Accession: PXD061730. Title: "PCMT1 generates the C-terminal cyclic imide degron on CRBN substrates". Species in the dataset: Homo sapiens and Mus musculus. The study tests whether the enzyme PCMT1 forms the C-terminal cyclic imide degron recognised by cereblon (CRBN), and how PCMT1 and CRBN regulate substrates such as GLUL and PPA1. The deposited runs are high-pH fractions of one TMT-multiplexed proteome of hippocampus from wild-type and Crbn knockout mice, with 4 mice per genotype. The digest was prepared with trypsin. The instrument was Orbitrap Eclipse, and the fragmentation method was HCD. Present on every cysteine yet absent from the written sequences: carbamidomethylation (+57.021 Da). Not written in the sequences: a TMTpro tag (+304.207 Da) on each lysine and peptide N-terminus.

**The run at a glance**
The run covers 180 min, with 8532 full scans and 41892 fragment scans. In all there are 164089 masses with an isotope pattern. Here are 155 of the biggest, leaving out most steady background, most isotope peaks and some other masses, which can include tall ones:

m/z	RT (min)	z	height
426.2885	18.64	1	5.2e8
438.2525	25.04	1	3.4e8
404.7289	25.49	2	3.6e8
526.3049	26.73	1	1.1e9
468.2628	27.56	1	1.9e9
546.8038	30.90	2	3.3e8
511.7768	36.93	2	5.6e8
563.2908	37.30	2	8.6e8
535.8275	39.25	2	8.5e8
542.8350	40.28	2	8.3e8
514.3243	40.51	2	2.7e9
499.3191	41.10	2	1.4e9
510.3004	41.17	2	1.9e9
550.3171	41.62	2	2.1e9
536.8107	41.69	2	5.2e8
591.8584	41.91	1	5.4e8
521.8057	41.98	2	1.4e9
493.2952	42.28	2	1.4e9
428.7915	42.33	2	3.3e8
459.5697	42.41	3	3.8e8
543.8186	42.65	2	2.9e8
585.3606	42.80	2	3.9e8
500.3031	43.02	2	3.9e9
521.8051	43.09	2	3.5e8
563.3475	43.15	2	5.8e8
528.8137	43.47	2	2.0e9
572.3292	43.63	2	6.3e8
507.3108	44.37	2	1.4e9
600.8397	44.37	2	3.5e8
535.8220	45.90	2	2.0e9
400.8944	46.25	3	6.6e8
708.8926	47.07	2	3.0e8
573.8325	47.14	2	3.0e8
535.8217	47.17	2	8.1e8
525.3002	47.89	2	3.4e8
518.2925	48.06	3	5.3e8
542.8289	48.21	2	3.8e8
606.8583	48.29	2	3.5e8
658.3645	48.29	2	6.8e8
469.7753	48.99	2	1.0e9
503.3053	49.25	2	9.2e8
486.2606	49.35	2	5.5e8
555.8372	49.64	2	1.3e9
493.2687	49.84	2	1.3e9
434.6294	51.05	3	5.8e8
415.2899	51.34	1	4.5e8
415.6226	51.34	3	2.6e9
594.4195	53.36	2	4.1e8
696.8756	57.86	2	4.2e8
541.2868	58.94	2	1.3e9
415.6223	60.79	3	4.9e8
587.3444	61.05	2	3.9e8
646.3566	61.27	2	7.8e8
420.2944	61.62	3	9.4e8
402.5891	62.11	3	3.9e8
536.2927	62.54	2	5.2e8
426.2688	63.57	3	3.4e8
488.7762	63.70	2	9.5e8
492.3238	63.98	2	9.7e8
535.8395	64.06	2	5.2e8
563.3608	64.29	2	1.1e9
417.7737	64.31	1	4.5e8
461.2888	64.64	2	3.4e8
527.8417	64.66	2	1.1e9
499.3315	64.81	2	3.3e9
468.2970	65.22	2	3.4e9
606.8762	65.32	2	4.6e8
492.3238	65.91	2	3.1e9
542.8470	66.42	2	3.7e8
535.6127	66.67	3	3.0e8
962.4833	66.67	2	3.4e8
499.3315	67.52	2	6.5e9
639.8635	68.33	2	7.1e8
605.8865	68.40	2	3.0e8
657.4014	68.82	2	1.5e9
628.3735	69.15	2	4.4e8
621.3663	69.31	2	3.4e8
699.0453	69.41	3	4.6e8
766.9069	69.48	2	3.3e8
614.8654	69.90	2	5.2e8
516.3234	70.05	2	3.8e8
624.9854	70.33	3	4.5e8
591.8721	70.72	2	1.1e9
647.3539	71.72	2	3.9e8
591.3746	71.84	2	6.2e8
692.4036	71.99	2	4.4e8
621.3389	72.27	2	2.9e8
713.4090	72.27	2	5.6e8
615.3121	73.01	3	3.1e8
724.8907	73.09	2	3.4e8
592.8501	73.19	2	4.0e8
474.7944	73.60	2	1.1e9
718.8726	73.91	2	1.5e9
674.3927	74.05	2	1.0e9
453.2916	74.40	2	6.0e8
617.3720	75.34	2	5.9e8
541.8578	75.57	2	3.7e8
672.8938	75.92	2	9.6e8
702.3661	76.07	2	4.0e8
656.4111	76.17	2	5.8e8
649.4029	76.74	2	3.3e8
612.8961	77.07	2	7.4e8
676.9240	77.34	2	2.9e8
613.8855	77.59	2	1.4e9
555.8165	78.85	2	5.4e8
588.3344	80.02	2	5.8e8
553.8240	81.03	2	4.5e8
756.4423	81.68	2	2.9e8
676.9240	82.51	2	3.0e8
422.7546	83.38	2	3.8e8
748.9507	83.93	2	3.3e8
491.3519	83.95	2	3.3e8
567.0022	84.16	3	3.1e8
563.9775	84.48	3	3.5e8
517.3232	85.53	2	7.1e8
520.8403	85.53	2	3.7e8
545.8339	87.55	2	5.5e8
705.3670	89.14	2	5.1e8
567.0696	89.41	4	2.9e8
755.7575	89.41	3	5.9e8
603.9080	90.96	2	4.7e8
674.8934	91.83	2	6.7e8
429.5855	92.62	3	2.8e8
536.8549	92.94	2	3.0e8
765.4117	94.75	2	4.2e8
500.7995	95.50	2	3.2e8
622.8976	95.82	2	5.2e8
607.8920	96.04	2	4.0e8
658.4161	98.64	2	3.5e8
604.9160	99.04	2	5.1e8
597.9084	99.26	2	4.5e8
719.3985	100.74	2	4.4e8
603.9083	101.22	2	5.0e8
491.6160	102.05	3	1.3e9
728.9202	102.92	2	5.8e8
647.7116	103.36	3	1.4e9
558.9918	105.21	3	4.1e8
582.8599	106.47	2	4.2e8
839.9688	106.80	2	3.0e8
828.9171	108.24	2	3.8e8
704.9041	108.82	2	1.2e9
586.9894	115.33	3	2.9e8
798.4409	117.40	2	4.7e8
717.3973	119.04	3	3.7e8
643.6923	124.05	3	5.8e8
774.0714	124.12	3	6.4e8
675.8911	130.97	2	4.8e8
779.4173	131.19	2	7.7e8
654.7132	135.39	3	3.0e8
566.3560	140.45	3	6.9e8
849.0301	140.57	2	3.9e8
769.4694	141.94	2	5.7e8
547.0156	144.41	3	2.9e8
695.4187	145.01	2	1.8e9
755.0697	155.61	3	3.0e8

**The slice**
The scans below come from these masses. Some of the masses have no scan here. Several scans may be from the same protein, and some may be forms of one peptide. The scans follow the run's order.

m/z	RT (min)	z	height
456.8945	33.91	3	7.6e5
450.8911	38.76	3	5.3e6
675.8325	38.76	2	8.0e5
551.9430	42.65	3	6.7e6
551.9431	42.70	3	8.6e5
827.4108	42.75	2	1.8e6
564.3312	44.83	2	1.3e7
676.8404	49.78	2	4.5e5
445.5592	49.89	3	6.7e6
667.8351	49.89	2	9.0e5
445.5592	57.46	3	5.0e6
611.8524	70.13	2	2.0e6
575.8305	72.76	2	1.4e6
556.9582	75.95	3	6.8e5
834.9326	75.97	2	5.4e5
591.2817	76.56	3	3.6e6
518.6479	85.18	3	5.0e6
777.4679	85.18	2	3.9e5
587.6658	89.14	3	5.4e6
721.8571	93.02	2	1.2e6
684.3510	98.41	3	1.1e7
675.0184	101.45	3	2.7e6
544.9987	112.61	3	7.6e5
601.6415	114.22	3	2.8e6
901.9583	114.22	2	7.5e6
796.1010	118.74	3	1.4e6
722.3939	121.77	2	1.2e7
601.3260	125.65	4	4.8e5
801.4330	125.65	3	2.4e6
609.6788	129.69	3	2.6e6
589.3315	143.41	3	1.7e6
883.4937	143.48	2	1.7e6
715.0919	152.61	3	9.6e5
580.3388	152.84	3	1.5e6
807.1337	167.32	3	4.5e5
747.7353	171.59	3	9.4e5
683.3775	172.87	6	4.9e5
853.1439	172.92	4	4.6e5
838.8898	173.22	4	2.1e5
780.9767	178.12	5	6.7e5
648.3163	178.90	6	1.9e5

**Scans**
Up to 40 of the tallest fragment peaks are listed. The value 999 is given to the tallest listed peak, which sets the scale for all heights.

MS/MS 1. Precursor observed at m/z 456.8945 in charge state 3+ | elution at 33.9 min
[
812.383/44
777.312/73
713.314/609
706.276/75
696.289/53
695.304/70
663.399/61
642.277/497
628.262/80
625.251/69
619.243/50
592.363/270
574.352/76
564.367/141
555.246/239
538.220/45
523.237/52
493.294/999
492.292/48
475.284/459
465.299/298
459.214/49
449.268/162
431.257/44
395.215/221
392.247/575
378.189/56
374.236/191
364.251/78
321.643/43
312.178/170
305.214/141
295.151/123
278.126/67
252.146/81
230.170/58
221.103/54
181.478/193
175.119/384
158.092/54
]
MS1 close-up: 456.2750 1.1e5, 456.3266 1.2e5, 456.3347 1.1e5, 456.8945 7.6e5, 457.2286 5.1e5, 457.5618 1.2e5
Plausible peptides:
1. STVASCM[+15.9949]HR, near certain
Source protein: Calcium/calmodulin-dependent protein kinase type II subunit alpha (Camk2a, P11798)
Peak labels:
  158.092 y1-NH3
  175.119 y1
  295.151 y2-NH3
  305.214 intact tag
  312.178 y2
  364.251 a1
  392.247 b1
  395.215 y3-CH4SO
  459.214 y3
  465.299 a2
  475.284 b2-H2O
  493.294 b2
  555.246 y4-CH4SO
  564.367 a3
  574.352 b3-H2O
  592.363 b3
  619.243 y4
  642.277 y5-CH4SO
  663.399 b4
  706.276 y5
  713.314 y6-CH4SO
  777.312 y6
  812.383 y7-CH4SO

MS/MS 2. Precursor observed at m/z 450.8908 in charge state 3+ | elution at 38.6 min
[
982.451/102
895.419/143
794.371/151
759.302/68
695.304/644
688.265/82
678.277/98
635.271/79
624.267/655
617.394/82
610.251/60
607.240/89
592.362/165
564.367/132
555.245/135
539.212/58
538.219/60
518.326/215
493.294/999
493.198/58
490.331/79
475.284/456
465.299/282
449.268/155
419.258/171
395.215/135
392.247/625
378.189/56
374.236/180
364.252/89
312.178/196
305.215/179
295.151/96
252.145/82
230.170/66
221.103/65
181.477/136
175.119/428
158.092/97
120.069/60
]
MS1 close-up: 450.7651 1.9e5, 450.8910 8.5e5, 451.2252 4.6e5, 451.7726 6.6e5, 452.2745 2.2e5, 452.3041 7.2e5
Relative to scan 1, the neutral mass is about 18.01 Da lighter. Shared peaks include that scan's b1, b2, b3, y1 and y2. Shifted by that mass: scan 1's y5 to 688.265, y6 to 759.302.
Plausible peptides:
1. STVAS[-18.0106]CM[+15.9949]HR, very likely
Source protein: Calcium/calmodulin-dependent protein kinase type II subunit alpha (Camk2a, P11798)
Peak labels:
  158.092 y1-NH3
  175.119 y1
  295.151 y2-NH3
  305.215 intact tag
  312.178 y2
  364.252 a1
  392.247 b1
  395.215 y3-CH4SO
  465.299 a2
  475.284 b2-H2O
  493.294 b2
  555.245 y4-CH4SO
  564.367 a3
  592.362 b3
  624.267 y5-CH4SO
  688.265 y5
  695.304 y6-CH4SO
  759.302 y6
  794.371 y7-CH4SO
  895.419 y8-CH4SO

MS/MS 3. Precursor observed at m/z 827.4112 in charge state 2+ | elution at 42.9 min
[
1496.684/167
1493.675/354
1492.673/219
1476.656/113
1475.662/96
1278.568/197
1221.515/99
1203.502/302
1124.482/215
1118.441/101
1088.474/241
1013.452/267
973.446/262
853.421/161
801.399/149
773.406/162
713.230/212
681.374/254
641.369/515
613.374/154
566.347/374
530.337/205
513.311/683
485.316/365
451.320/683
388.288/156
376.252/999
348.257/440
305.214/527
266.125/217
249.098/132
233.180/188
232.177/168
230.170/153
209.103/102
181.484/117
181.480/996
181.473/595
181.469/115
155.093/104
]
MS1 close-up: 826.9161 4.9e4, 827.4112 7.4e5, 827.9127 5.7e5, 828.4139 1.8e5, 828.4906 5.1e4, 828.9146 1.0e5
Plausible peptides:
1. AHQCGDDDK, near certain
Source protein: Telomerase RNA component interacting RNase (Trir, Q9D735)
Peak labels:
  266.125 internal-HQ
  305.214 intact tag
  348.257 a1
  376.252 b1
  451.320 y1
  485.316 a2
  513.311 b2
  566.347 y2
  613.374 a3
  641.369 b3
  681.374 y3
  773.406 a4
  801.399 b4
  853.421 y5
  973.446 b6
  1013.452 y6
  1088.474 b7
  1124.482 y7-NH3
  1203.502 b8
  1278.568 y8

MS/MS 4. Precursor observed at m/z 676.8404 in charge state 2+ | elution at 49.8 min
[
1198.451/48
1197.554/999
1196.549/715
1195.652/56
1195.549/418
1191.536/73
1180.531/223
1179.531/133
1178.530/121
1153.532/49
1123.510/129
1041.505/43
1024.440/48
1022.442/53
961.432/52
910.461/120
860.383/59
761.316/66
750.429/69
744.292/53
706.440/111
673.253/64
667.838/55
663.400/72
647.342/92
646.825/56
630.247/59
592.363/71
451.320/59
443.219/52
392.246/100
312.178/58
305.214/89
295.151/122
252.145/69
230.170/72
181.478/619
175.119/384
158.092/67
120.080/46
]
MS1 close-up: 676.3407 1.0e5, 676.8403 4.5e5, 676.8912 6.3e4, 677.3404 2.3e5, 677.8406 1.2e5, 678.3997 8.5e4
Relative to scan 1, this peptide measures about 16.00 Da lighter. Shared peaks include scan 1's b1, b3, b4, y1 and y2. Shifted by that mass: scan 1's y3 to 443.219, y6 to 761.316.
Plausible peptides:
1. STVASCMHR, near certain
Source protein: Calcium/calmodulin-dependent protein kinase type II subunit alpha (Camk2a, P11798)
Peak labels:
  158.092 y1-NH3
  175.119 y1
  295.151 y2-NH3
  305.214 intact tag
  312.178 y2
  392.246 b1
  443.219 y3
  592.363 b3
  663.400 b4
  667.838 precursor-H2O 2+
  673.253 y5-NH3
  744.292 y6-NH3
  750.429 b5
  761.316 y6
  860.383 y7
  910.461 b6
  961.432 y8
  1041.505 b7

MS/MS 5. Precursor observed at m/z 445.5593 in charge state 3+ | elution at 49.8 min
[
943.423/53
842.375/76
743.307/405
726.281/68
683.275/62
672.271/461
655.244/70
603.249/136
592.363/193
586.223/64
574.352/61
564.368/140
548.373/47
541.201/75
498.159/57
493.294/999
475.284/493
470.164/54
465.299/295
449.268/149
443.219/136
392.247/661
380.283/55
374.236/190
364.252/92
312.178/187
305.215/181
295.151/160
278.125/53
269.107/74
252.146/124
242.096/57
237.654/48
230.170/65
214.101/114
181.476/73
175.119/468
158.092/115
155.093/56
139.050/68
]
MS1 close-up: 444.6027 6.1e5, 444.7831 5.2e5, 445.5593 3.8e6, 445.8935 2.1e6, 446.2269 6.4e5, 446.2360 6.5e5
Compared with scan 2, this peptide measures about 15.99 Da lighter. Recurring here: scan 2's b1, b2, b3, y1 and y2. Moved by the same mass: that scan's y5 to 672.271, y6 to 743.307.
Plausible peptides:
1. STVAS[-18.0106]CMHR, very likely
Source protein: Calcium/calmodulin-dependent protein kinase type II subunit alpha (Camk2a, P11798)
Peak labels:
  158.092 y1-NH3
  175.119 y1
  269.107 internal-MH
  295.151 y2-NH3
  305.215 intact tag
  312.178 y2
  364.252 a1
  392.247 b1
  443.219 y3
  465.299 a2
  475.284 b2-H2O
  493.294 b2
  498.159 internal-S[-18.0106]CMH
  564.368 a3
  574.352 b3-H2O
  586.223 y4-NH3
  592.363 b3
  603.249 y4
  655.244 y5-NH3
  672.271 y5
  726.281 y6-NH3
  743.307 y6
  842.375 y7
  943.423 y8

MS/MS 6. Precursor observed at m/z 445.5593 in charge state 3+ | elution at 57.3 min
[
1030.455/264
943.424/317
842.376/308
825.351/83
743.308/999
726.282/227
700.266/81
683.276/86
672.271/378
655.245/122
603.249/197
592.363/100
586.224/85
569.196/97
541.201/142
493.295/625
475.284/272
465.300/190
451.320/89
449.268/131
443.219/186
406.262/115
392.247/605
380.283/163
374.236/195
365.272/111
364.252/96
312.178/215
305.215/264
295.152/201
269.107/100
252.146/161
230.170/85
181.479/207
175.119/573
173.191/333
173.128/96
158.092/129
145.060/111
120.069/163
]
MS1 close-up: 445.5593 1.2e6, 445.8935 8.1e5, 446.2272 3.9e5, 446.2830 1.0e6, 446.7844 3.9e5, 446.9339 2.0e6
The same precursor as scan 5, but 7 min later. Shared peaks include that scan's y1, y2, y3, y4, y5, y6, y7 and y8.
Plausible peptides:
1. STVAS[-18.0106]CMHR, very likely
Source protein: Calcium/calmodulin-dependent protein kinase type II subunit alpha (Camk2a, P11798)
Peak labels:
  158.092 y1-NH3
  175.119 y1
  269.107 internal-MH
  295.152 y2-NH3
  305.215 intact tag
  312.178 y2
  364.252 a1
  392.247 b1
  443.219 y3
  465.300 a2
  475.284 b2-H2O
  493.295 b2
  586.224 y4-NH3
  592.363 b3
  603.249 y4
  655.245 y5-NH3
  672.271 y5
  726.282 y6-NH3
  743.308 y6
  825.351 y7-NH3
  842.376 y7
  943.424 y8

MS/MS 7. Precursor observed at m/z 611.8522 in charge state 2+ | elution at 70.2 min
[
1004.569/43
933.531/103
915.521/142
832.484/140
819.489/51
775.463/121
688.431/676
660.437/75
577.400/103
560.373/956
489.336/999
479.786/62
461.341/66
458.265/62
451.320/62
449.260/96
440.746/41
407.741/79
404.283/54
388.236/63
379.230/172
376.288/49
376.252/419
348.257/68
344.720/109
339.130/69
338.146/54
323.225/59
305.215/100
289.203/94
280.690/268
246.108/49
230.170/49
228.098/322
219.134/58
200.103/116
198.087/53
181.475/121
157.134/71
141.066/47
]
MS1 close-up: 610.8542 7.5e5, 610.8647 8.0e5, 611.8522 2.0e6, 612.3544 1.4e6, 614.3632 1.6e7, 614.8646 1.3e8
Plausible peptides:
1. AIAQSGTALS, toss-up
2. AIAQSGTAIS, toss-up
I/L variants: identical fragment masses.
Source protein: Neuroligin-2 (Nlgn2, Q69ZK9) (or a close relative)
Peak labels, assuming the first:
  200.103 internal-AQ
  219.134 y2
  228.098 internal-SGT-H2O
  246.108 internal-SGT
  305.215 intact tag
  348.257 a1
  376.252 b1
  461.341 a2
  489.336 b2
  560.373 b3
  660.437 a4
  688.431 b4
  775.463 b5
  832.484 b6
  915.521 b7-H2O
  933.531 b7
  1004.569 b8

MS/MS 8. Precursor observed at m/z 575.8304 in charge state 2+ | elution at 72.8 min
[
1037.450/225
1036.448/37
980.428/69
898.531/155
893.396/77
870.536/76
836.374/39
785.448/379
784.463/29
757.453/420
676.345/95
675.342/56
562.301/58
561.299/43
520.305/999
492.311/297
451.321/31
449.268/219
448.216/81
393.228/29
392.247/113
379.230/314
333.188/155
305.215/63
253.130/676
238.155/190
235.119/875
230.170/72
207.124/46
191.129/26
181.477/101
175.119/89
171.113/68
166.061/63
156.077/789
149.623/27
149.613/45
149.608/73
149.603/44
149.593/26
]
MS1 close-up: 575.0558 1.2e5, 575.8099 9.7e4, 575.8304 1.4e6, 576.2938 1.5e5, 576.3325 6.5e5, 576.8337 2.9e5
Plausible peptides:
1. SGAPS[-18.0106]VLPH, very likely
Source protein: Calcium/calmodulin-dependent protein kinase type II subunit alpha (Camk2a, P11798)
Peak labels:
  156.077 y1
  235.119 y2-H2O
  253.130 y2
  305.215 intact tag
  392.247 b1
  449.268 b2
  492.311 a3
  520.305 b3
  757.453 a6
  785.448 b6
  870.536 a7
  898.531 b7

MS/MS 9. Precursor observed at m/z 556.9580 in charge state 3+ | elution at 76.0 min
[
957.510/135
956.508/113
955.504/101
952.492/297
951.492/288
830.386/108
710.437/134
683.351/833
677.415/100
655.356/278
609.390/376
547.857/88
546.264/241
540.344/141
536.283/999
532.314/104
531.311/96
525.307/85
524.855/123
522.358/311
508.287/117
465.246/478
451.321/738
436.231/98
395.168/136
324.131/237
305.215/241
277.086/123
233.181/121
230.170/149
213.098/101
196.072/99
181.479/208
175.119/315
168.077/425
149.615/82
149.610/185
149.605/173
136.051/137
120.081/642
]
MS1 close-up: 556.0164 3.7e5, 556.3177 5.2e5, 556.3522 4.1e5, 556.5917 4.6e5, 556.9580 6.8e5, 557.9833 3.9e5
Plausible peptides:
1. CAFM[+15.9949]ETSAK, near certain
Source protein: GTP-binding protein Di-Ras2 (Diras2, Q5PR73) (or a close relative)
Peak labels:
  120.081 imm(F)
  277.086 internal-M[+15.9949]E
  305.215 intact tag
  451.321 y1
  465.246 b1
  508.287 a2
  522.358 y2
  536.283 b2
  609.390 y3
  655.356 a3
  683.351 b3
  710.437 y4
  830.386 b4

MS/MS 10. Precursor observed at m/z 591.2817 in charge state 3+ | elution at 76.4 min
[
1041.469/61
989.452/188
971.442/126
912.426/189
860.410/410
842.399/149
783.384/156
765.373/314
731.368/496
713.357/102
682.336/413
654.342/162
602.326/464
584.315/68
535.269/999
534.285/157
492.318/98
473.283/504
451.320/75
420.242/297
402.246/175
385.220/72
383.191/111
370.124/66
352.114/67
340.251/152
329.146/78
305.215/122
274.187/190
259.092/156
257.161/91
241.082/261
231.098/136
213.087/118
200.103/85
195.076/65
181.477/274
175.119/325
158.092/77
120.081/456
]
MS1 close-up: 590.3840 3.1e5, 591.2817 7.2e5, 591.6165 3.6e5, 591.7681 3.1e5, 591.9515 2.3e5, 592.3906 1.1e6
Plausible peptides:
1. N[+0.9840]DFTEEEEAQVR, near certain
Source protein: S-phase kinase-associated protein 1 (Skp1, Q9WTX5)
Peak labels:
  120.081 imm(F)
  158.092 y1-NH3
  175.119 y1
  200.103 internal-AQ
  213.087 internal-TE-H2O
  231.098 internal-TE
  241.082 internal-EE-H2O
  257.161 y2-NH3
  259.092 internal-EE
  274.187 y2
  305.215 intact tag
  329.146 internal-EAQ
  385.220 y3-NH3
  402.246 y3
  420.242 b1
  473.283 y4
  535.269 b2
  584.315 y5-H2O
  602.326 y5
  654.342 a3
  682.336 b3
  713.357 y6-H2O
  731.368 y6
  765.373 b4-H2O
  783.384 b4
  842.399 y7-H2O
  860.410 y7
  912.426 b5
  971.442 y8-H2O
  989.452 y8
  1041.469 b6

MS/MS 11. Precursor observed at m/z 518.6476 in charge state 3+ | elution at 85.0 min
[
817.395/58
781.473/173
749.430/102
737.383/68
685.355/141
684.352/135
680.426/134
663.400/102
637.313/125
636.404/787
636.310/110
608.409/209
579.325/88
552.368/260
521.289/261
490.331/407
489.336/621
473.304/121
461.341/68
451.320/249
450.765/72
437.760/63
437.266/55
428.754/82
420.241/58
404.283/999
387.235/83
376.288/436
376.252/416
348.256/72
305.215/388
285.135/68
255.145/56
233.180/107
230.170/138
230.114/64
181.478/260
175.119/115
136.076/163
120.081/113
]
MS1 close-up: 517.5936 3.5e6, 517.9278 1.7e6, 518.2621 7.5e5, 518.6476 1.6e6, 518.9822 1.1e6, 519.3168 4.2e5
Plausible peptides:
1. ALFHTQTK, near certain
Source protein: Rab3 GTPase-activating protein non-catalytic subunit (Rab3gap2, Q8BMG7)
Peak labels:
  120.081 imm(F)
  230.114 internal-TQ
  285.135 internal-FH
  305.215 intact tag
  348.256 a1
  376.252 b1
  387.235 b4 2+
  428.754 b5-H2O 2+
  437.760 b5 2+
  450.765 y5-H2O 2+
  451.320 y1
  461.341 a2
  489.336 b2
  552.368 y2
  608.409 a3
  636.404 b3
  663.400 y3-NH3
  680.426 y3
  781.473 y4

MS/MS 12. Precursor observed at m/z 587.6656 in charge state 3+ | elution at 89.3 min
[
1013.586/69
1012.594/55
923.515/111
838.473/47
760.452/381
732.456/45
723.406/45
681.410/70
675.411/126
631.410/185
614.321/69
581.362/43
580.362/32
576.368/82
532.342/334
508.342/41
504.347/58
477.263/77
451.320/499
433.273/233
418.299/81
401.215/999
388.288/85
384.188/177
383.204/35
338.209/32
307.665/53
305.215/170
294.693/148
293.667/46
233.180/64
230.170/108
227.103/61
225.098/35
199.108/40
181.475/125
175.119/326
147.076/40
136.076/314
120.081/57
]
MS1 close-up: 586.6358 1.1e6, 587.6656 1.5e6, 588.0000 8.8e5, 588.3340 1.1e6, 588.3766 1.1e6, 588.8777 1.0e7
Plausible peptides:
1. QVVEYYSHK, near certain
Source protein: Copine-7 (Cpne7, Q0VE82)
Peak labels:
  136.076 imm(Y)
  225.098 internal-SH
  294.693 y2 2+
  305.215 intact tag
  338.209 y3 2+
  433.273 b1
  451.320 y1
  504.347 a2
  532.342 b2
  631.410 b3
  675.411 y3
  732.456 a4
  760.452 b4
  838.473 y4
  923.515 b5

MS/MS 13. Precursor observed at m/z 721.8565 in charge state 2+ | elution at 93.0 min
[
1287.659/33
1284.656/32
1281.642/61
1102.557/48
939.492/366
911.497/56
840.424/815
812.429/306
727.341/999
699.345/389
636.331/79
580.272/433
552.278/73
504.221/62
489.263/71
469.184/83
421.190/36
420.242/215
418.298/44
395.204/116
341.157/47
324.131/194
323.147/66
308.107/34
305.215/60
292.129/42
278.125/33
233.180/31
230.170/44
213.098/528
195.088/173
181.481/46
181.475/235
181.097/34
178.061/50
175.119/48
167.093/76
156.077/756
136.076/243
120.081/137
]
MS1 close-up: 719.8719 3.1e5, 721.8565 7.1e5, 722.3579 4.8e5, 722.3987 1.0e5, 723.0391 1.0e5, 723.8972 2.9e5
Plausible peptides:
1. DCFIVYQGH, near certain
Source protein: NADH-ubiquinone oxidoreductase 75 kDa subunit, mitochondrial (Ndufs1, Q91VD9)
Peak labels:
  120.081 imm(F)
  136.076 imm(Y)
  156.077 y1
  195.088 y2-H2O
  213.098 y2
  292.129 internal-YQ
  305.215 intact tag
  308.107 internal-CF
  323.147 y3-H2O
  324.131 y3-NH3
  341.157 y3
  420.242 b1
  421.190 internal-CFI
  504.221 y4
  552.278 a2
  580.272 b2
  699.345 a3
  727.341 b3
  812.429 a4
  840.424 b4
  911.497 a5
  939.492 b5
  1102.557 b6

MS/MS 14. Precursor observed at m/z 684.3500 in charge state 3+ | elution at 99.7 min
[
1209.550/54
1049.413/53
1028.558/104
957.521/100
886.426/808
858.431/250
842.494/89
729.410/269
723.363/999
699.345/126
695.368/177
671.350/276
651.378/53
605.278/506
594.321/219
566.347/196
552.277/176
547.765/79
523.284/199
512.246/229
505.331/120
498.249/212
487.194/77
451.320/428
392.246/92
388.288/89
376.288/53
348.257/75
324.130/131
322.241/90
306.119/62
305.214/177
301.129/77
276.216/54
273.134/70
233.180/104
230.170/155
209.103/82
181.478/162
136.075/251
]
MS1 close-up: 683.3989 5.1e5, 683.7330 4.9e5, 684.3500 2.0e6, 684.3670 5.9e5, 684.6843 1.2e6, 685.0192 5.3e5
Plausible peptides:
1. W[+31.9898]AEYHADIYDK, very likely
Source protein: 14 kDa phosphohistidine phosphatase (Phpt1, Q9DAK9)
Peak labels:
  136.075 imm(Y)
  209.103 internal-HA
  273.134 internal-YH-CO
  301.129 internal-YH
  305.214 intact tag
  324.130 internal-HAD
  451.320 y1
  487.194 internal-YHAD
  512.246 b5 2+
  523.284 b1
  547.765 b6 2+
  566.347 y2
  594.321 b2
  605.278 b7 2+
  695.368 a3
  723.363 b3
  729.410 y3
  842.494 y4
  858.431 a4
  886.426 b4
  957.521 y5
  1028.558 y6
  1209.550 b7

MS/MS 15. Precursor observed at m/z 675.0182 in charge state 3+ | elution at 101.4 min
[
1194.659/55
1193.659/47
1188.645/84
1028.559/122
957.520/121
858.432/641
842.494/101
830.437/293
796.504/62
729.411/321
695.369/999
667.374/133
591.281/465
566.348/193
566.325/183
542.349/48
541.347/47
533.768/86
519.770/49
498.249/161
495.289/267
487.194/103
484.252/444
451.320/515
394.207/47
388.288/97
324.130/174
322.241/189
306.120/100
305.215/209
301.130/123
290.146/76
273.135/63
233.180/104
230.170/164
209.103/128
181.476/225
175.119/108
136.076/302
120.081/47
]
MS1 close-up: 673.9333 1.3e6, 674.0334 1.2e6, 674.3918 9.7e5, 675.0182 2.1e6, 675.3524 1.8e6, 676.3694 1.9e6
Compared with scan 14, this peptide measures about 28.00 Da lighter. The peaks in common include scan 14's y1, y2, y3, y4, y5 and y6. Shifted by that mass, divided by the ion's charge: scan 14's b1 to 495.289, b2 to 566.325, b3 to 695.369, b4 to 858.432, b5 2+ to 498.249.
Plausible peptides:
1. W[+3.9949]AEYHADIYDK, very likely
Source protein: 14 kDa phosphohistidine phosphatase (Phpt1, Q9DAK9)
Peak labels:
  136.076 imm(Y)
  209.103 internal-HA
  273.135 internal-YH-CO
  301.130 internal-YH
  305.215 intact tag
  324.130 internal-HAD
  451.320 y1
  487.194 internal-YHAD
  495.289 b1
  498.249 b5 2+
  533.768 b6 2+
  566.325 b2
  566.348 y2
  591.281 b7 2+
  667.374 a3
  695.369 b3
  729.411 y3
  830.437 a4
  842.494 y4
  858.432 b4
  957.520 y5
  1028.559 y6

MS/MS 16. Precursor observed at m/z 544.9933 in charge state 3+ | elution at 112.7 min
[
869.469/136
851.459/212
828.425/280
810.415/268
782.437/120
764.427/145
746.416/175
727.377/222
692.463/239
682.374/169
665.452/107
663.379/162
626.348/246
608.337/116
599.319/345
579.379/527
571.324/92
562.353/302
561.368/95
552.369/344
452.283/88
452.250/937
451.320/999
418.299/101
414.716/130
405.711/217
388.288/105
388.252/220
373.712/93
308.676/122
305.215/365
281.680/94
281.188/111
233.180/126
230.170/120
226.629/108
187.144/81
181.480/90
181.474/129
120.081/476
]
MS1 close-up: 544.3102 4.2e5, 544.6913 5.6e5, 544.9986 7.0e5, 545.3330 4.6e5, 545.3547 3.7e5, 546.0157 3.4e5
Plausible peptides:
1. M[+15.9949]FQTLIQK, near certain
Source protein: ATP synthase F(0) complex subunit j, mitochondrial (Atp5mj, P56379)
Peak labels:
  120.081 imm(F)
  281.680 y2-NH3 2+
  305.215 intact tag
  451.320 y1
  452.250 b1
  561.368 y2-H2O
  562.353 y2-NH3
  571.324 a2
  579.379 y2
  599.319 b2
  663.379 b3-CH4SO
  692.463 y3
  727.377 b3
  764.427 b4-CH4SO
  810.415 b4-H2O
  828.425 b4

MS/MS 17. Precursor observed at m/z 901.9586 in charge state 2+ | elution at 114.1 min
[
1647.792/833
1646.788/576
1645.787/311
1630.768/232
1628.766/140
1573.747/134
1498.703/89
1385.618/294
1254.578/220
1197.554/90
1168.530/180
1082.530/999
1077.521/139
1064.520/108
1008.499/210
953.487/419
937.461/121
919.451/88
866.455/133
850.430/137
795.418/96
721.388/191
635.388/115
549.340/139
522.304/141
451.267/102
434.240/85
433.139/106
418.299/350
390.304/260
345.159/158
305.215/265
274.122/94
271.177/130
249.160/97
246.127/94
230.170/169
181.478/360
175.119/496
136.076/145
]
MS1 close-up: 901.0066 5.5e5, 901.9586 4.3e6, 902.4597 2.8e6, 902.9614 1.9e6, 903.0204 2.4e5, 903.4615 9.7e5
Plausible peptides:
1. LMGDESACIAYIR, near certain
Source protein: Calcium/calmodulin-dependent protein kinase type II subunit alpha (Camk2a, P11798)
Peak labels:
  136.076 imm(Y)
  175.119 y1
  246.127 internal-CI-CO
  271.177 y2-NH3
  274.122 internal-CI
  305.215 intact tag
  345.159 internal-ACI
  390.304 a1
  418.299 b1
  433.139 internal-MGDE
  434.240 y3-NH3
  451.267 y3
  522.304 y4
  549.340 b2
  635.388 y5
  721.388 b4
  795.418 y6
  850.430 b5
  866.455 y7
  919.451 b6-H2O
  937.461 b6
  953.487 y8
  1008.499 b7
  1064.520 y9-H2O
  1082.530 y9
  1168.530 b8
  1197.554 y10
  1254.578 y11
  1385.618 y12

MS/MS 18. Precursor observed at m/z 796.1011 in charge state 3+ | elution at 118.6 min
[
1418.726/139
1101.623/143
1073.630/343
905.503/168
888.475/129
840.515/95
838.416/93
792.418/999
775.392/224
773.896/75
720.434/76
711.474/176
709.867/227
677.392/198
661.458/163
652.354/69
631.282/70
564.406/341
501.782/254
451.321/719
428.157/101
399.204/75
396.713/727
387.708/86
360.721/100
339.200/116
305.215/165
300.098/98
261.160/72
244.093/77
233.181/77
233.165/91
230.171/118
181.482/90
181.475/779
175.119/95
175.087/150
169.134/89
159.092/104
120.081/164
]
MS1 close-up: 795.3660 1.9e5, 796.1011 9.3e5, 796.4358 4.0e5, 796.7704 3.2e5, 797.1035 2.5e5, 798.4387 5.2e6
Plausible peptides:
1. RTDDIPVW[+15.9949]DQEFLK, very likely
Source protein: S-phase kinase-associated protein 1 (Skp1, Q9WTX5)
Peak labels:
  120.081 imm(F)
  159.092 imm(W)
  233.165 internal-FL-CO
  244.093 internal-DQ
  261.160 internal-FL
  305.215 intact tag
  339.200 b3 2+
  387.708 b4-H2O 2+
  396.713 b4 2+
  399.204 internal-PVW[+15.9949]
  451.321 y1
  501.782 b6 2+
  564.406 y2
  652.354 b8 2+
  677.392 b3
  709.867 b9 2+
  711.474 y3
  773.896 b10 2+
  775.392 b4-NH3
  792.418 b4
  838.416 b11 2+
  840.515 y4
  888.475 b5-NH3
  905.503 b5
  1073.630 a7
  1101.623 b7
  1418.726 b9

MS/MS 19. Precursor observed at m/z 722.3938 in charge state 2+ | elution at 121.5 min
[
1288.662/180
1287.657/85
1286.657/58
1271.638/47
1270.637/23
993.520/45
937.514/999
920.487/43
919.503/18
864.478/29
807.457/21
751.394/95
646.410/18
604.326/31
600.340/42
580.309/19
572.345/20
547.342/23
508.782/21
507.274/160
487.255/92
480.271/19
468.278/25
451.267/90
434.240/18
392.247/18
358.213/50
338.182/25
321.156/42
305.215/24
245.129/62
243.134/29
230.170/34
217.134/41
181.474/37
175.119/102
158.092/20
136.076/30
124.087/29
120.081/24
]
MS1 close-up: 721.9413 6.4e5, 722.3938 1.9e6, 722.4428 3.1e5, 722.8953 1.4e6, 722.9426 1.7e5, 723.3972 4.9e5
Plausible peptides:
1. SDPFLELYR, near certain
Source protein: Copine-7 (Cpne7, Q0VE82)
Peak labels:
  120.081 imm(F)
  136.076 imm(Y)
  158.092 y1-NH3
  175.119 y1
  217.134 internal-PF-CO
  243.134 internal-LE
  245.129 internal-PF
  305.215 intact tag
  321.156 y2-NH3
  338.182 y2
  358.213 internal-PFL
  392.247 b1
  434.240 y3-NH3
  451.267 y3
  487.255 internal-PFLE
  507.274 b2
  580.309 y4
  600.340 internal-PFLEL
  604.326 b3
  751.394 b4
  864.478 b5
  919.503 y7-H2O
  920.487 y7-NH3
  937.514 y7
  993.520 b6

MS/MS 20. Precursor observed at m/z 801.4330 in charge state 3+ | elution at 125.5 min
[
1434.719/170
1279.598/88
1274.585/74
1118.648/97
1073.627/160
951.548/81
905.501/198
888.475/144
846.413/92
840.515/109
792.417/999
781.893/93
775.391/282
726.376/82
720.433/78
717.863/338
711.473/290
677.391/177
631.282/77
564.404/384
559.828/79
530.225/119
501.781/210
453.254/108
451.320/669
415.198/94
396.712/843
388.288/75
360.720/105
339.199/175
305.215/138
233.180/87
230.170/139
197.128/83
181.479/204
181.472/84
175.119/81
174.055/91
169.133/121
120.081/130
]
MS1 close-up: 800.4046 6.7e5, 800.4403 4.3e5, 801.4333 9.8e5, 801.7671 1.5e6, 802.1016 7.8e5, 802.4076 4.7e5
Compared with scan 18, the neutral mass is about 16.00 Da heavier. The peaks in common include scan 18's b4, b4 2+, b5, b6 2+, y1, y2, y3 and y4. Moved by the same mass, divided by the ion's charge: that scan's b9 to 1434.719, b9 2+ to 717.863, b10 2+ to 781.893, b11 2+ to 846.413.
Plausible peptides:
1. RTDDIPVW[+31.9898]DQEFLK, very likely
Source protein: S-phase kinase-associated protein 1 (Skp1, Q9WTX5)
Peak labels:
  120.081 imm(F)
  169.133 internal-PV-CO
  197.128 internal-PV
  305.215 intact tag
  339.199 b3 2+
  396.712 b4 2+
  415.198 internal-PVW[+31.9898]
  451.320 y1
  453.254 b5 2+
  501.781 b6 2+
  530.225 internal-PVW[+31.9898]D
  564.404 y2
  677.391 b3
  711.473 y3
  717.863 b9 2+
  775.391 b4-NH3
  781.893 b10 2+
  792.417 b4
  840.515 y4
  846.413 b11 2+
  888.475 b5-NH3
  905.501 b5
  951.548 y5-NH3
  1434.719 b9

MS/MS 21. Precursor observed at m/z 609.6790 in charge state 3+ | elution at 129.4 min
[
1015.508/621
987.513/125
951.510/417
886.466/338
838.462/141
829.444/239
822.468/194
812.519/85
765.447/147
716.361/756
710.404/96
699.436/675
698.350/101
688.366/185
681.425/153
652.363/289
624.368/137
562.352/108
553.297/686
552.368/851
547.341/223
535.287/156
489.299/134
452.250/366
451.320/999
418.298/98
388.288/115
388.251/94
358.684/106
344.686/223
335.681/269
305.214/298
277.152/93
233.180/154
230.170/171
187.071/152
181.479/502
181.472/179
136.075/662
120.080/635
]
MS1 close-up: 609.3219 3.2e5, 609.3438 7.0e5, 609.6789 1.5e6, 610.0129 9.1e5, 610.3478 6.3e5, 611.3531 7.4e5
Plausible peptides:
1. M[+15.9949]TYIGEIFTK, near certain
Source protein: Serpin B6 (Serpinb6, Q60854)
Peak labels:
  120.080 imm(F)
  136.075 imm(Y)
  187.071 internal-GE
  277.152 internal-YI
  305.214 intact tag
  451.320 y1
  452.250 b1
  489.299 b2-CH4SO
  535.287 b2-H2O
  552.368 y2
  553.297 b2
  652.363 b3-CH4SO
  681.425 y3-H2O
  688.366 a3
  698.350 b3-H2O
  699.436 y3
  716.361 b3
  765.447 b4-CH4SO
  812.519 y4
  822.468 b5-CH4SO
  829.444 b4
  886.466 b5
  951.510 b6-CH4SO
  987.513 a6
  1015.508 b6

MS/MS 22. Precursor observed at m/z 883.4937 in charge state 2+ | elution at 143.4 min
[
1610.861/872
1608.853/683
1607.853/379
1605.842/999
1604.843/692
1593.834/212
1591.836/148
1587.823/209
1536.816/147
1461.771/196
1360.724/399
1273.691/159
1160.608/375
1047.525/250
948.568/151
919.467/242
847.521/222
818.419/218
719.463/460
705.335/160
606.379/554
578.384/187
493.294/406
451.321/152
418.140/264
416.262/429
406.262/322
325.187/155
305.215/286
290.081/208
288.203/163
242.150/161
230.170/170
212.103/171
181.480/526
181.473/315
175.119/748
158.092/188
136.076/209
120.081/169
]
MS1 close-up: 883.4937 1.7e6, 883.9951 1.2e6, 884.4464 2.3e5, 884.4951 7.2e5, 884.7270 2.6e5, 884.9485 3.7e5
Plausible peptides:
1. TSILQTLCEQLR, near certain
Source protein: TNFAIP3-interacting protein 1 (Tnip1, Q9WUU8)
Peak labels:
  158.092 y1-NH3
  175.119 y1
  242.150 internal-LQ
  288.203 y2
  290.081 internal-CE
  305.215 intact tag
  406.262 b1
  416.262 y3
  418.140 internal-CEQ
  493.294 b2
  578.384 a3
  606.379 b3
  705.335 y5
  719.463 b4
  818.419 y6
  847.521 b5
  919.467 y7
  948.568 b6
  1047.525 y8
  1160.608 y9
  1273.691 y10
  1360.724 y11
  1461.771 b10-NH3

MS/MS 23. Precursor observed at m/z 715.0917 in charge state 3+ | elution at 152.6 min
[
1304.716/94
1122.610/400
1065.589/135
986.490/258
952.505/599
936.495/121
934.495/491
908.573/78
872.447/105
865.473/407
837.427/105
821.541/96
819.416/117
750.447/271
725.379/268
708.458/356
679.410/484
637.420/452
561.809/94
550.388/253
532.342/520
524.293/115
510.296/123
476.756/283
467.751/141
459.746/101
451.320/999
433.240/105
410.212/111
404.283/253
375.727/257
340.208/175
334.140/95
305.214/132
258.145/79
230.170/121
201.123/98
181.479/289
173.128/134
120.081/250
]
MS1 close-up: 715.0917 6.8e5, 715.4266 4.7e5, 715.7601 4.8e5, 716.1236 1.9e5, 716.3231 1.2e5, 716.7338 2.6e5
Plausible peptides:
1. VQFADSLGLSLASVK, near certain
Source protein: Protein phosphatase 1 regulatory subunit 3G (Ppp1r3g, Q9CW07)
Peak labels:
  120.081 imm(F)
  173.128 internal-SL-CO
  201.123 internal-SL
  258.145 internal-SLG
  305.214 intact tag
  334.140 internal-FAD
  404.283 b1
  451.320 y1
  532.342 b2
  550.388 y2
  637.420 y3
  679.410 b3
  708.458 y4
  750.447 b4
  821.541 y5
  865.473 b5
  908.573 y6
  934.495 b6-H2O
  952.505 b6
  1065.589 b7
  1122.610 b8
  1304.716 b10-H2O

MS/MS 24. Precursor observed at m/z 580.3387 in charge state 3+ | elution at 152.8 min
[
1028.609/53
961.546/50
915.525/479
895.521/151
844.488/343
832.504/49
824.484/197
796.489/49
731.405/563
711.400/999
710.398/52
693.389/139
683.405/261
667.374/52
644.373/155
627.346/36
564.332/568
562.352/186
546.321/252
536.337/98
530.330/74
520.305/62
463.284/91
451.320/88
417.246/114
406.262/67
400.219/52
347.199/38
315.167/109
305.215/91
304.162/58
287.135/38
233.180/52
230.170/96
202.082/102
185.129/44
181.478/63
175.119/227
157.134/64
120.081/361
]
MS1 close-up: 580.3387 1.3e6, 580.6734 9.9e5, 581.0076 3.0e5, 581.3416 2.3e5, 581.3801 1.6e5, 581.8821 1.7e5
Plausible peptides:
1. TGTFIALSNILER, near certain
Source protein: Receptor-type tyrosine-protein phosphatase epsilon (Ptpre, P49446)
Peak labels:
  120.081 imm(F)
  157.134 internal-IA-CO
  175.119 y1
  185.129 internal-IA
  202.082 internal-SN
  287.135 y2-NH3
  304.162 y2
  305.215 intact tag
  315.167 internal-LSN
  400.219 y3-NH3
  406.262 b1
  417.246 y3
  463.284 b2
  530.330 y4
  536.337 a3
  546.321 b3-H2O
  564.332 b3
  627.346 y5-NH3
  644.373 y5
  667.374 y12 2+
  683.405 a4
  693.389 b4-H2O
  711.400 b4
  731.405 y6
  796.489 a5
  824.484 b5
  844.488 y7
  895.521 b6
  915.525 y8
  1028.609 y9

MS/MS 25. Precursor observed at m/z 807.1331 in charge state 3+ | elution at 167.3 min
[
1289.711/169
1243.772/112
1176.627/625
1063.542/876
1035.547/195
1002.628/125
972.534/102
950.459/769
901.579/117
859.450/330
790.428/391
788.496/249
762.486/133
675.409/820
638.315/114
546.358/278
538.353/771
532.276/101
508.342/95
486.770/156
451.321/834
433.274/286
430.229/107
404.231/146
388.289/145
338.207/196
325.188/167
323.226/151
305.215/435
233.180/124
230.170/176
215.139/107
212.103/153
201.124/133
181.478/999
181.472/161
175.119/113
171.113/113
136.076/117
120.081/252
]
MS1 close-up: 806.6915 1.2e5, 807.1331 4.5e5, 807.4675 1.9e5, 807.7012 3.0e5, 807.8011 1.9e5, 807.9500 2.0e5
Plausible peptides:
1. QLEDCLILQTLLHSK, near certain
Source protein: Rab3 GTPase-activating protein non-catalytic subunit (Rab3gap2, Q8BMG7)
Peak labels:
  215.139 internal-TL
  305.215 intact tag
  338.207 y3 2+
  433.274 b1
  451.321 y1
  538.353 y2
  546.358 b2
  788.496 y4
  790.428 b4
  901.579 y5
  950.459 b5
  1002.628 y6
  1035.547 a6
  1063.542 b6
  1176.627 b7
  1243.772 y8
  1289.711 b8

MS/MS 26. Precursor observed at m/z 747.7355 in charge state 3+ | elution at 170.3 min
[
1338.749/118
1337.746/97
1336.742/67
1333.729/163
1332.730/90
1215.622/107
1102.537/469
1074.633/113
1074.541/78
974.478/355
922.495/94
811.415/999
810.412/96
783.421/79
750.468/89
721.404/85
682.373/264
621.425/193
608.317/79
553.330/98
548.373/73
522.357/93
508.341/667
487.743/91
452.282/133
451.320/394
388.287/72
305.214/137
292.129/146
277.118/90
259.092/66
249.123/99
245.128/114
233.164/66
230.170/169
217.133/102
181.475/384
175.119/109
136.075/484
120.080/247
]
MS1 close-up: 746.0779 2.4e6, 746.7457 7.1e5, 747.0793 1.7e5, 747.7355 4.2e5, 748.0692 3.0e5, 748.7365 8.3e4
Plausible peptides:
1. FTEEYQLFEELGK, near certain
Source protein: Calcium/calmodulin-dependent protein kinase type II subunit alpha (Camk2a, P11798)
Peak labels:
  120.080 imm(F)
  136.075 imm(Y)
  249.123 internal-FE-CO
  259.092 internal-EE
  277.118 internal-FE
  292.129 internal-YQ
  305.214 intact tag
  451.320 y1
  452.282 b1
  508.341 y2
  553.330 b2
  621.425 y3
  682.373 b3
  750.468 y4
  783.421 a4
  811.415 b4
  974.478 b5
  1074.541 a6
  1102.537 b6
  1215.622 b7

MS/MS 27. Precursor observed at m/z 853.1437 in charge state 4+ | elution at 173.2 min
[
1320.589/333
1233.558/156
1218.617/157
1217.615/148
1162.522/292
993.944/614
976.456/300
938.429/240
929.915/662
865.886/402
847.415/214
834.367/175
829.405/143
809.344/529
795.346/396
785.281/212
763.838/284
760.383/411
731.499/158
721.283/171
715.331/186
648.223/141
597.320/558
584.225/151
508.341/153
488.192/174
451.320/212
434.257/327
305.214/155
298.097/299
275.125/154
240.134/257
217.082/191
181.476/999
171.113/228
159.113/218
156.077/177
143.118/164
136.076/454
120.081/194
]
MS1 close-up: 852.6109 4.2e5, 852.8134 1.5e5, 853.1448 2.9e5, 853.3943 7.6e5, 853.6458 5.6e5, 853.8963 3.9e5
Plausible peptides:
1. EYYSEADASHCIQQILEAVLHCHQM[+15.9949]G, near certain
Source protein: Calcium/calmodulin-dependent protein kinase type II subunit alpha (Camk2a, P11798) (or a close relative)
Peak labels:
  136.076 imm(Y)
  143.118 internal-AV-CO
  171.113 internal-AV
  217.082 internal-SE
  298.097 internal-HC
  305.214 intact tag
  434.257 b1
  488.192 y4
  584.225 y5-CH4SO
  597.320 b2
  648.223 y5
  721.283 y6-CH4SO
  760.383 b3
  785.281 y6
  809.344 b11 2+
  829.405 b4-H2O
  834.367 y7-CH4SO
  847.415 b4
  865.886 b12 2+
  929.915 b13 2+
  976.456 b5
  993.944 b14 2+
  1162.522 b7
  1233.558 b8
  1320.589 b9

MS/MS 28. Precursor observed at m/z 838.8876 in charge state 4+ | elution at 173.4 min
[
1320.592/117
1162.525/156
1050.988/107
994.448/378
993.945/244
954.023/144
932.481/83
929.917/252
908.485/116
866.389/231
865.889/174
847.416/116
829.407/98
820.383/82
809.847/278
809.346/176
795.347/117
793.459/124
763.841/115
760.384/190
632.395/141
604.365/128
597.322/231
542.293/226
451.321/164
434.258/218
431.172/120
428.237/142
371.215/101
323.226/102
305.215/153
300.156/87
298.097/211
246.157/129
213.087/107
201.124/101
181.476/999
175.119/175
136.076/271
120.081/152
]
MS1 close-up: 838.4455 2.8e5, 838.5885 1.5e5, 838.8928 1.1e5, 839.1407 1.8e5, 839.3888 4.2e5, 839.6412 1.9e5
Relative to scan 27, this peptide measures about 57.02 Da lighter. The peaks in common include scan 27's b3, b4, b7, b9, b11 2+, b12 2+, b13 2+ and b14 2+. Shifted by that mass: scan 27's y4 to 431.172 (y3 here).
Plausible peptides:
1. EYYSEADASHCIQQILEAVLHCHQM[+15.9949], likely
2. EYYSEADASHCIQQILEAVLHCH[+15.9949]QM, long shot
Localization is not certain.
Source protein: Calcium/calmodulin-dependent protein kinase type II subunit alpha (Camk2a, P11798) (or a close relative)
Peak labels, assuming the first:
  136.076 imm(Y)
  300.156 internal-EAV
  305.215 intact tag
  431.172 y3
  434.258 b1
  597.322 b2
  760.384 b3
  809.346 b11 2+
  809.847 b11 2+ isotope
  829.407 b4-H2O
  847.416 b4
  865.889 b12 2+
  866.389 b12 2+ isotope
  929.917 b13 2+
  993.945 b14 2+
  994.448 b14 2+ isotope
  1162.525 b7
  1320.592 b9

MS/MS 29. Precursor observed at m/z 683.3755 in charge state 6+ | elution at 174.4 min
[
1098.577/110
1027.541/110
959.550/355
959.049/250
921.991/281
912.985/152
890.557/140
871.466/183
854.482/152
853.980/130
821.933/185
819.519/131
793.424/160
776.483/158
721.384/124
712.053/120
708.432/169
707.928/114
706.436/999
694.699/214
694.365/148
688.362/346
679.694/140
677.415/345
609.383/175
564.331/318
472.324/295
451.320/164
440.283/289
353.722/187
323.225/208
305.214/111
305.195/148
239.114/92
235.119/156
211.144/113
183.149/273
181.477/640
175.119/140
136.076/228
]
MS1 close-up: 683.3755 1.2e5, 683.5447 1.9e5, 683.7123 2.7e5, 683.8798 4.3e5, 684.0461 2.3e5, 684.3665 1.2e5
Plausible peptides: unassigned

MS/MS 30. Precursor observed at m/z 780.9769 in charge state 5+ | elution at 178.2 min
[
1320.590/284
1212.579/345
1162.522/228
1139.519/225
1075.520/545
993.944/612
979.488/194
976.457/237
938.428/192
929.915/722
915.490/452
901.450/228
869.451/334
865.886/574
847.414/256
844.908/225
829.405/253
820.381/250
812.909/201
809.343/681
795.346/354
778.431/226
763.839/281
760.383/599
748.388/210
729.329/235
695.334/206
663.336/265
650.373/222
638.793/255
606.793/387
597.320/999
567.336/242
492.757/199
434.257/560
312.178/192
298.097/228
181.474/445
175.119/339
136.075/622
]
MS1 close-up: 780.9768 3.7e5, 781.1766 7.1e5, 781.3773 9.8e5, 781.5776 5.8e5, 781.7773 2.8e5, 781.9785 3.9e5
Compared with scan 27, this peptide measures about 491.30 Da heavier. Shared peaks include scan 27's b4, b5, b7, b9, b11 2+, b12 2+, b13 2+ and b14 2+. Shifted by that mass: that scan's y4 to 979.488 (y8 here), y5 to 1139.519 (y9 here).
Plausible peptides:
1. EYYSEADASHCIQQILEAVLHCHQM[+15.9949]GVVHR, near certain
Source protein: Calcium/calmodulin-dependent protein kinase type II subunit alpha (Camk2a, P11798) (or a close relative)
Peak labels:
  136.075 imm(Y)
  175.119 y1
  298.097 internal-HC
  312.178 y2
  434.257 b1
  567.336 y5
  597.320 b2
  606.793 y10-CH4SO 2+
  638.793 y10 2+
  650.373 y6-CH4SO
  663.336 y11-CH4SO 2+
  695.334 y11 2+
  729.329 b10 2+
  760.383 b3
  778.431 y7-CH4SO
  809.343 b11 2+
  812.909 y14-CH4SO 2+
  829.405 b4-H2O
  844.908 y14 2+
  847.414 b4
  865.886 b12 2+
  869.451 y15-CH4SO 2+
  901.450 y15 2+
  915.490 y8-CH4SO
  929.915 b13 2+
  976.457 b5
  979.488 y8
  993.944 b14 2+
  1075.520 y9-CH4SO
  1139.519 y9
  1162.522 b7
  1212.579 y10-CH4SO
  1320.590 b9

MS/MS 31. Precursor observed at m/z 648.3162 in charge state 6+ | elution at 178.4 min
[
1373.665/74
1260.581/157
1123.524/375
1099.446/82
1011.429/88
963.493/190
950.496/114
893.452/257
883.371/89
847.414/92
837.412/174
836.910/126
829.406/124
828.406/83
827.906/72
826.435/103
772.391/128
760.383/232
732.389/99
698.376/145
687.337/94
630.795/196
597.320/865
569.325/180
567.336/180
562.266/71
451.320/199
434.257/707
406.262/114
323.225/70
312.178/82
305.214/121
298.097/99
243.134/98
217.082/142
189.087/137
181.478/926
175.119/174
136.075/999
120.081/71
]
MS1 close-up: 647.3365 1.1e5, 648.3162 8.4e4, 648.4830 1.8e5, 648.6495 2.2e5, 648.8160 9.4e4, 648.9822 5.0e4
Relative to scan 30, the neutral mass is about 15.99 Da lighter. Recurring here: that scan's b1, b2, b3, b4, y1, y2 and y5. Moved by the same mass, divided by the ion's charge: scan 30's y8 to 963.493, y9 to 1123.524, y10 2+ to 630.795, y11 2+ to 687.337, y14 2+ to 836.910.
Plausible peptides:
1. EYYSEADASHCIQQILEAVLHCHQMGVVHR, near certain
Source protein: Calcium/calmodulin-dependent protein kinase type II subunit alpha (Camk2a, P11798) (or a close relative)
Peak labels:
  136.075 imm(Y)
  175.119 y1
  189.087 internal-SE-CO
  217.082 internal-SE
  243.134 internal-LE
  298.097 internal-HC
  305.214 intact tag
  312.178 y2
  406.262 a1
  434.257 b1
  562.266 y9 2+
  567.336 y5
  569.325 a2
  597.320 b2
  630.795 y10 2+
  687.337 y11 2+
  698.376 y6
  732.389 a3
  760.383 b3
  772.391 y13 2+
  826.435 y7
  827.906 y14-H2O 2+
  828.406 y14-H2O 2+ isotope
  829.406 b4-H2O
  836.910 y14 2+
  837.412 y14 2+ isotope
  847.414 b4
  893.452 y15 2+
  963.493 y8
  1123.524 y9
  1260.581 y10
  1373.665 y11

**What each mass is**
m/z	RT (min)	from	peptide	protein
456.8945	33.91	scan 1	STVASCM[+15.9949]HR	Camk2a
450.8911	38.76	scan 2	STVAS[-18.0106]CM[+15.9949]HR	Camk2a
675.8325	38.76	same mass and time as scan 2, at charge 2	STVAS[-18.0106]CM[+15.9949]HR	Camk2a
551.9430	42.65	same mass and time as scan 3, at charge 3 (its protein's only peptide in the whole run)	AHQCGDDDK	Trir (rests on one peptide)
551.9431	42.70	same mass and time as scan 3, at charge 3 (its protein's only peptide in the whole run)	AHQCGDDDK	Trir (rests on one peptide)
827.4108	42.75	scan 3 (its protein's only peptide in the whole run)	AHQCGDDDK	Trir (rests on one peptide)
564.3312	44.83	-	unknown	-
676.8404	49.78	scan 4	STVASCMHR	Camk2a
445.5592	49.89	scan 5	STVAS[-18.0106]CMHR	Camk2a
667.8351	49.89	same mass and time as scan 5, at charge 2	STVAS[-18.0106]CMHR	Camk2a
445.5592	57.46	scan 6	STVAS[-18.0106]CMHR	Camk2a
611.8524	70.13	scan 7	AIAQSGTALS (I or L uncertain)	Nlgn2 (or a close relative)
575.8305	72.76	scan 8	SGAPS[-18.0106]VLPH	Camk2a
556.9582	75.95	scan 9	CAFM[+15.9949]ETSAK	Diras2 (or a close relative)
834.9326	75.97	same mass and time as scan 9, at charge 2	CAFM[+15.9949]ETSAK	Diras2 (or a close relative)
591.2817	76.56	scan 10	N[+0.9840]DFTEEEEAQVR	Skp1
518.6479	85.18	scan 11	ALFHTQTK	Rab3gap2
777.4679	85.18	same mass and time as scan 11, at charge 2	ALFHTQTK	Rab3gap2
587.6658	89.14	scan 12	QVVEYYSHK	Cpne7
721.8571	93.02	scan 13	DCFIVYQGH	Ndufs1
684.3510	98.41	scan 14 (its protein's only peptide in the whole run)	W[+31.9898]AEYHADIYDK	Phpt1 (rests on one peptide)
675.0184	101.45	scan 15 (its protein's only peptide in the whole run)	W[+3.9949]AEYHADIYDK	Phpt1 (rests on one peptide)
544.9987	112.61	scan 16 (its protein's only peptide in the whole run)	M[+15.9949]FQTLIQK	Atp5mj (rests on one peptide)
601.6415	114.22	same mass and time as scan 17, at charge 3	LMGDESACIAYIR	Camk2a
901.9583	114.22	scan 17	LMGDESACIAYIR	Camk2a
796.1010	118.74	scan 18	RTDDIPVW[+15.9949]DQEFLK	Skp1
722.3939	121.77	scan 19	SDPFLELYR	Cpne7
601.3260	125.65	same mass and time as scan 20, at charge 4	RTDDIPVW[+31.9898]DQEFLK	Skp1
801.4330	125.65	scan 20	RTDDIPVW[+31.9898]DQEFLK	Skp1
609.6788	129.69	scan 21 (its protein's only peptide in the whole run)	M[+15.9949]TYIGEIFTK	Serpinb6 (rests on one peptide)
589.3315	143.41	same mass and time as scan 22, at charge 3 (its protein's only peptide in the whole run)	TSILQTLCEQLR	Tnip1 (rests on one peptide)
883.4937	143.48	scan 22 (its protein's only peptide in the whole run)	TSILQTLCEQLR	Tnip1 (rests on one peptide)
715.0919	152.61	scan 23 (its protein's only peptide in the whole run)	VQFADSLGLSLASVK	Ppp1r3g (rests on one peptide)
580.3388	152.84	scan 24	TGTFIALSNILER	Ptpre
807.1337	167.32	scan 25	QLEDCLILQTLLHSK	Rab3gap2
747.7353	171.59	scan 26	FTEEYQLFEELGK	Camk2a
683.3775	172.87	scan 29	unknown	-
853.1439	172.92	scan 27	EYYSEADASHCIQQILEAVLHCHQM[+15.9949]G	Camk2a (or a close relative)
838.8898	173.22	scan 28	EYYSEADASHCIQQILEAVLHCHQM[+15.9949] (site uncertain)	Camk2a (or a close relative)
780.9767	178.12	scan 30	EYYSEADASHCIQQILEAVLHCHQM[+15.9949]GVVHR	Camk2a (or a close relative)
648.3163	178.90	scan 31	EYYSEADASHCIQQILEAVLHCHQMGVVHR	Camk2a (or a close relative)

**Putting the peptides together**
- Scans 1, 2, 4, 5, 6, 8, 17, 26, 27, 28, 30 and 31: 7 peptides of Calcium/calmodulin-dependent protein kinase type II subunit alpha (Camk2a, P11798). These scans cover residues 9-21, 105-134, 275-283, 421-433 and 470-478 of its 478 residues. 3 of the peptides could also come from a close relative.
- Scans 10, 18 and 20: 2 peptides of S-phase kinase-associated protein 1 (Skp1, Q9WTX5). These scans cover residues 81-94 and 143-154 of its 163 residues.
- Scans 11 and 25: 2 peptides of Rab3 GTPase-activating protein non-catalytic subunit (Rab3gap2, Q8BMG7). These scans cover residues 890-904 and 1290-1297 of its 1366 residues.
- Scans 12 and 19: 2 peptides of Copine-7 (Cpne7, Q0VE82). These scans cover residues 173-181 and 529-537 of its 557 residues.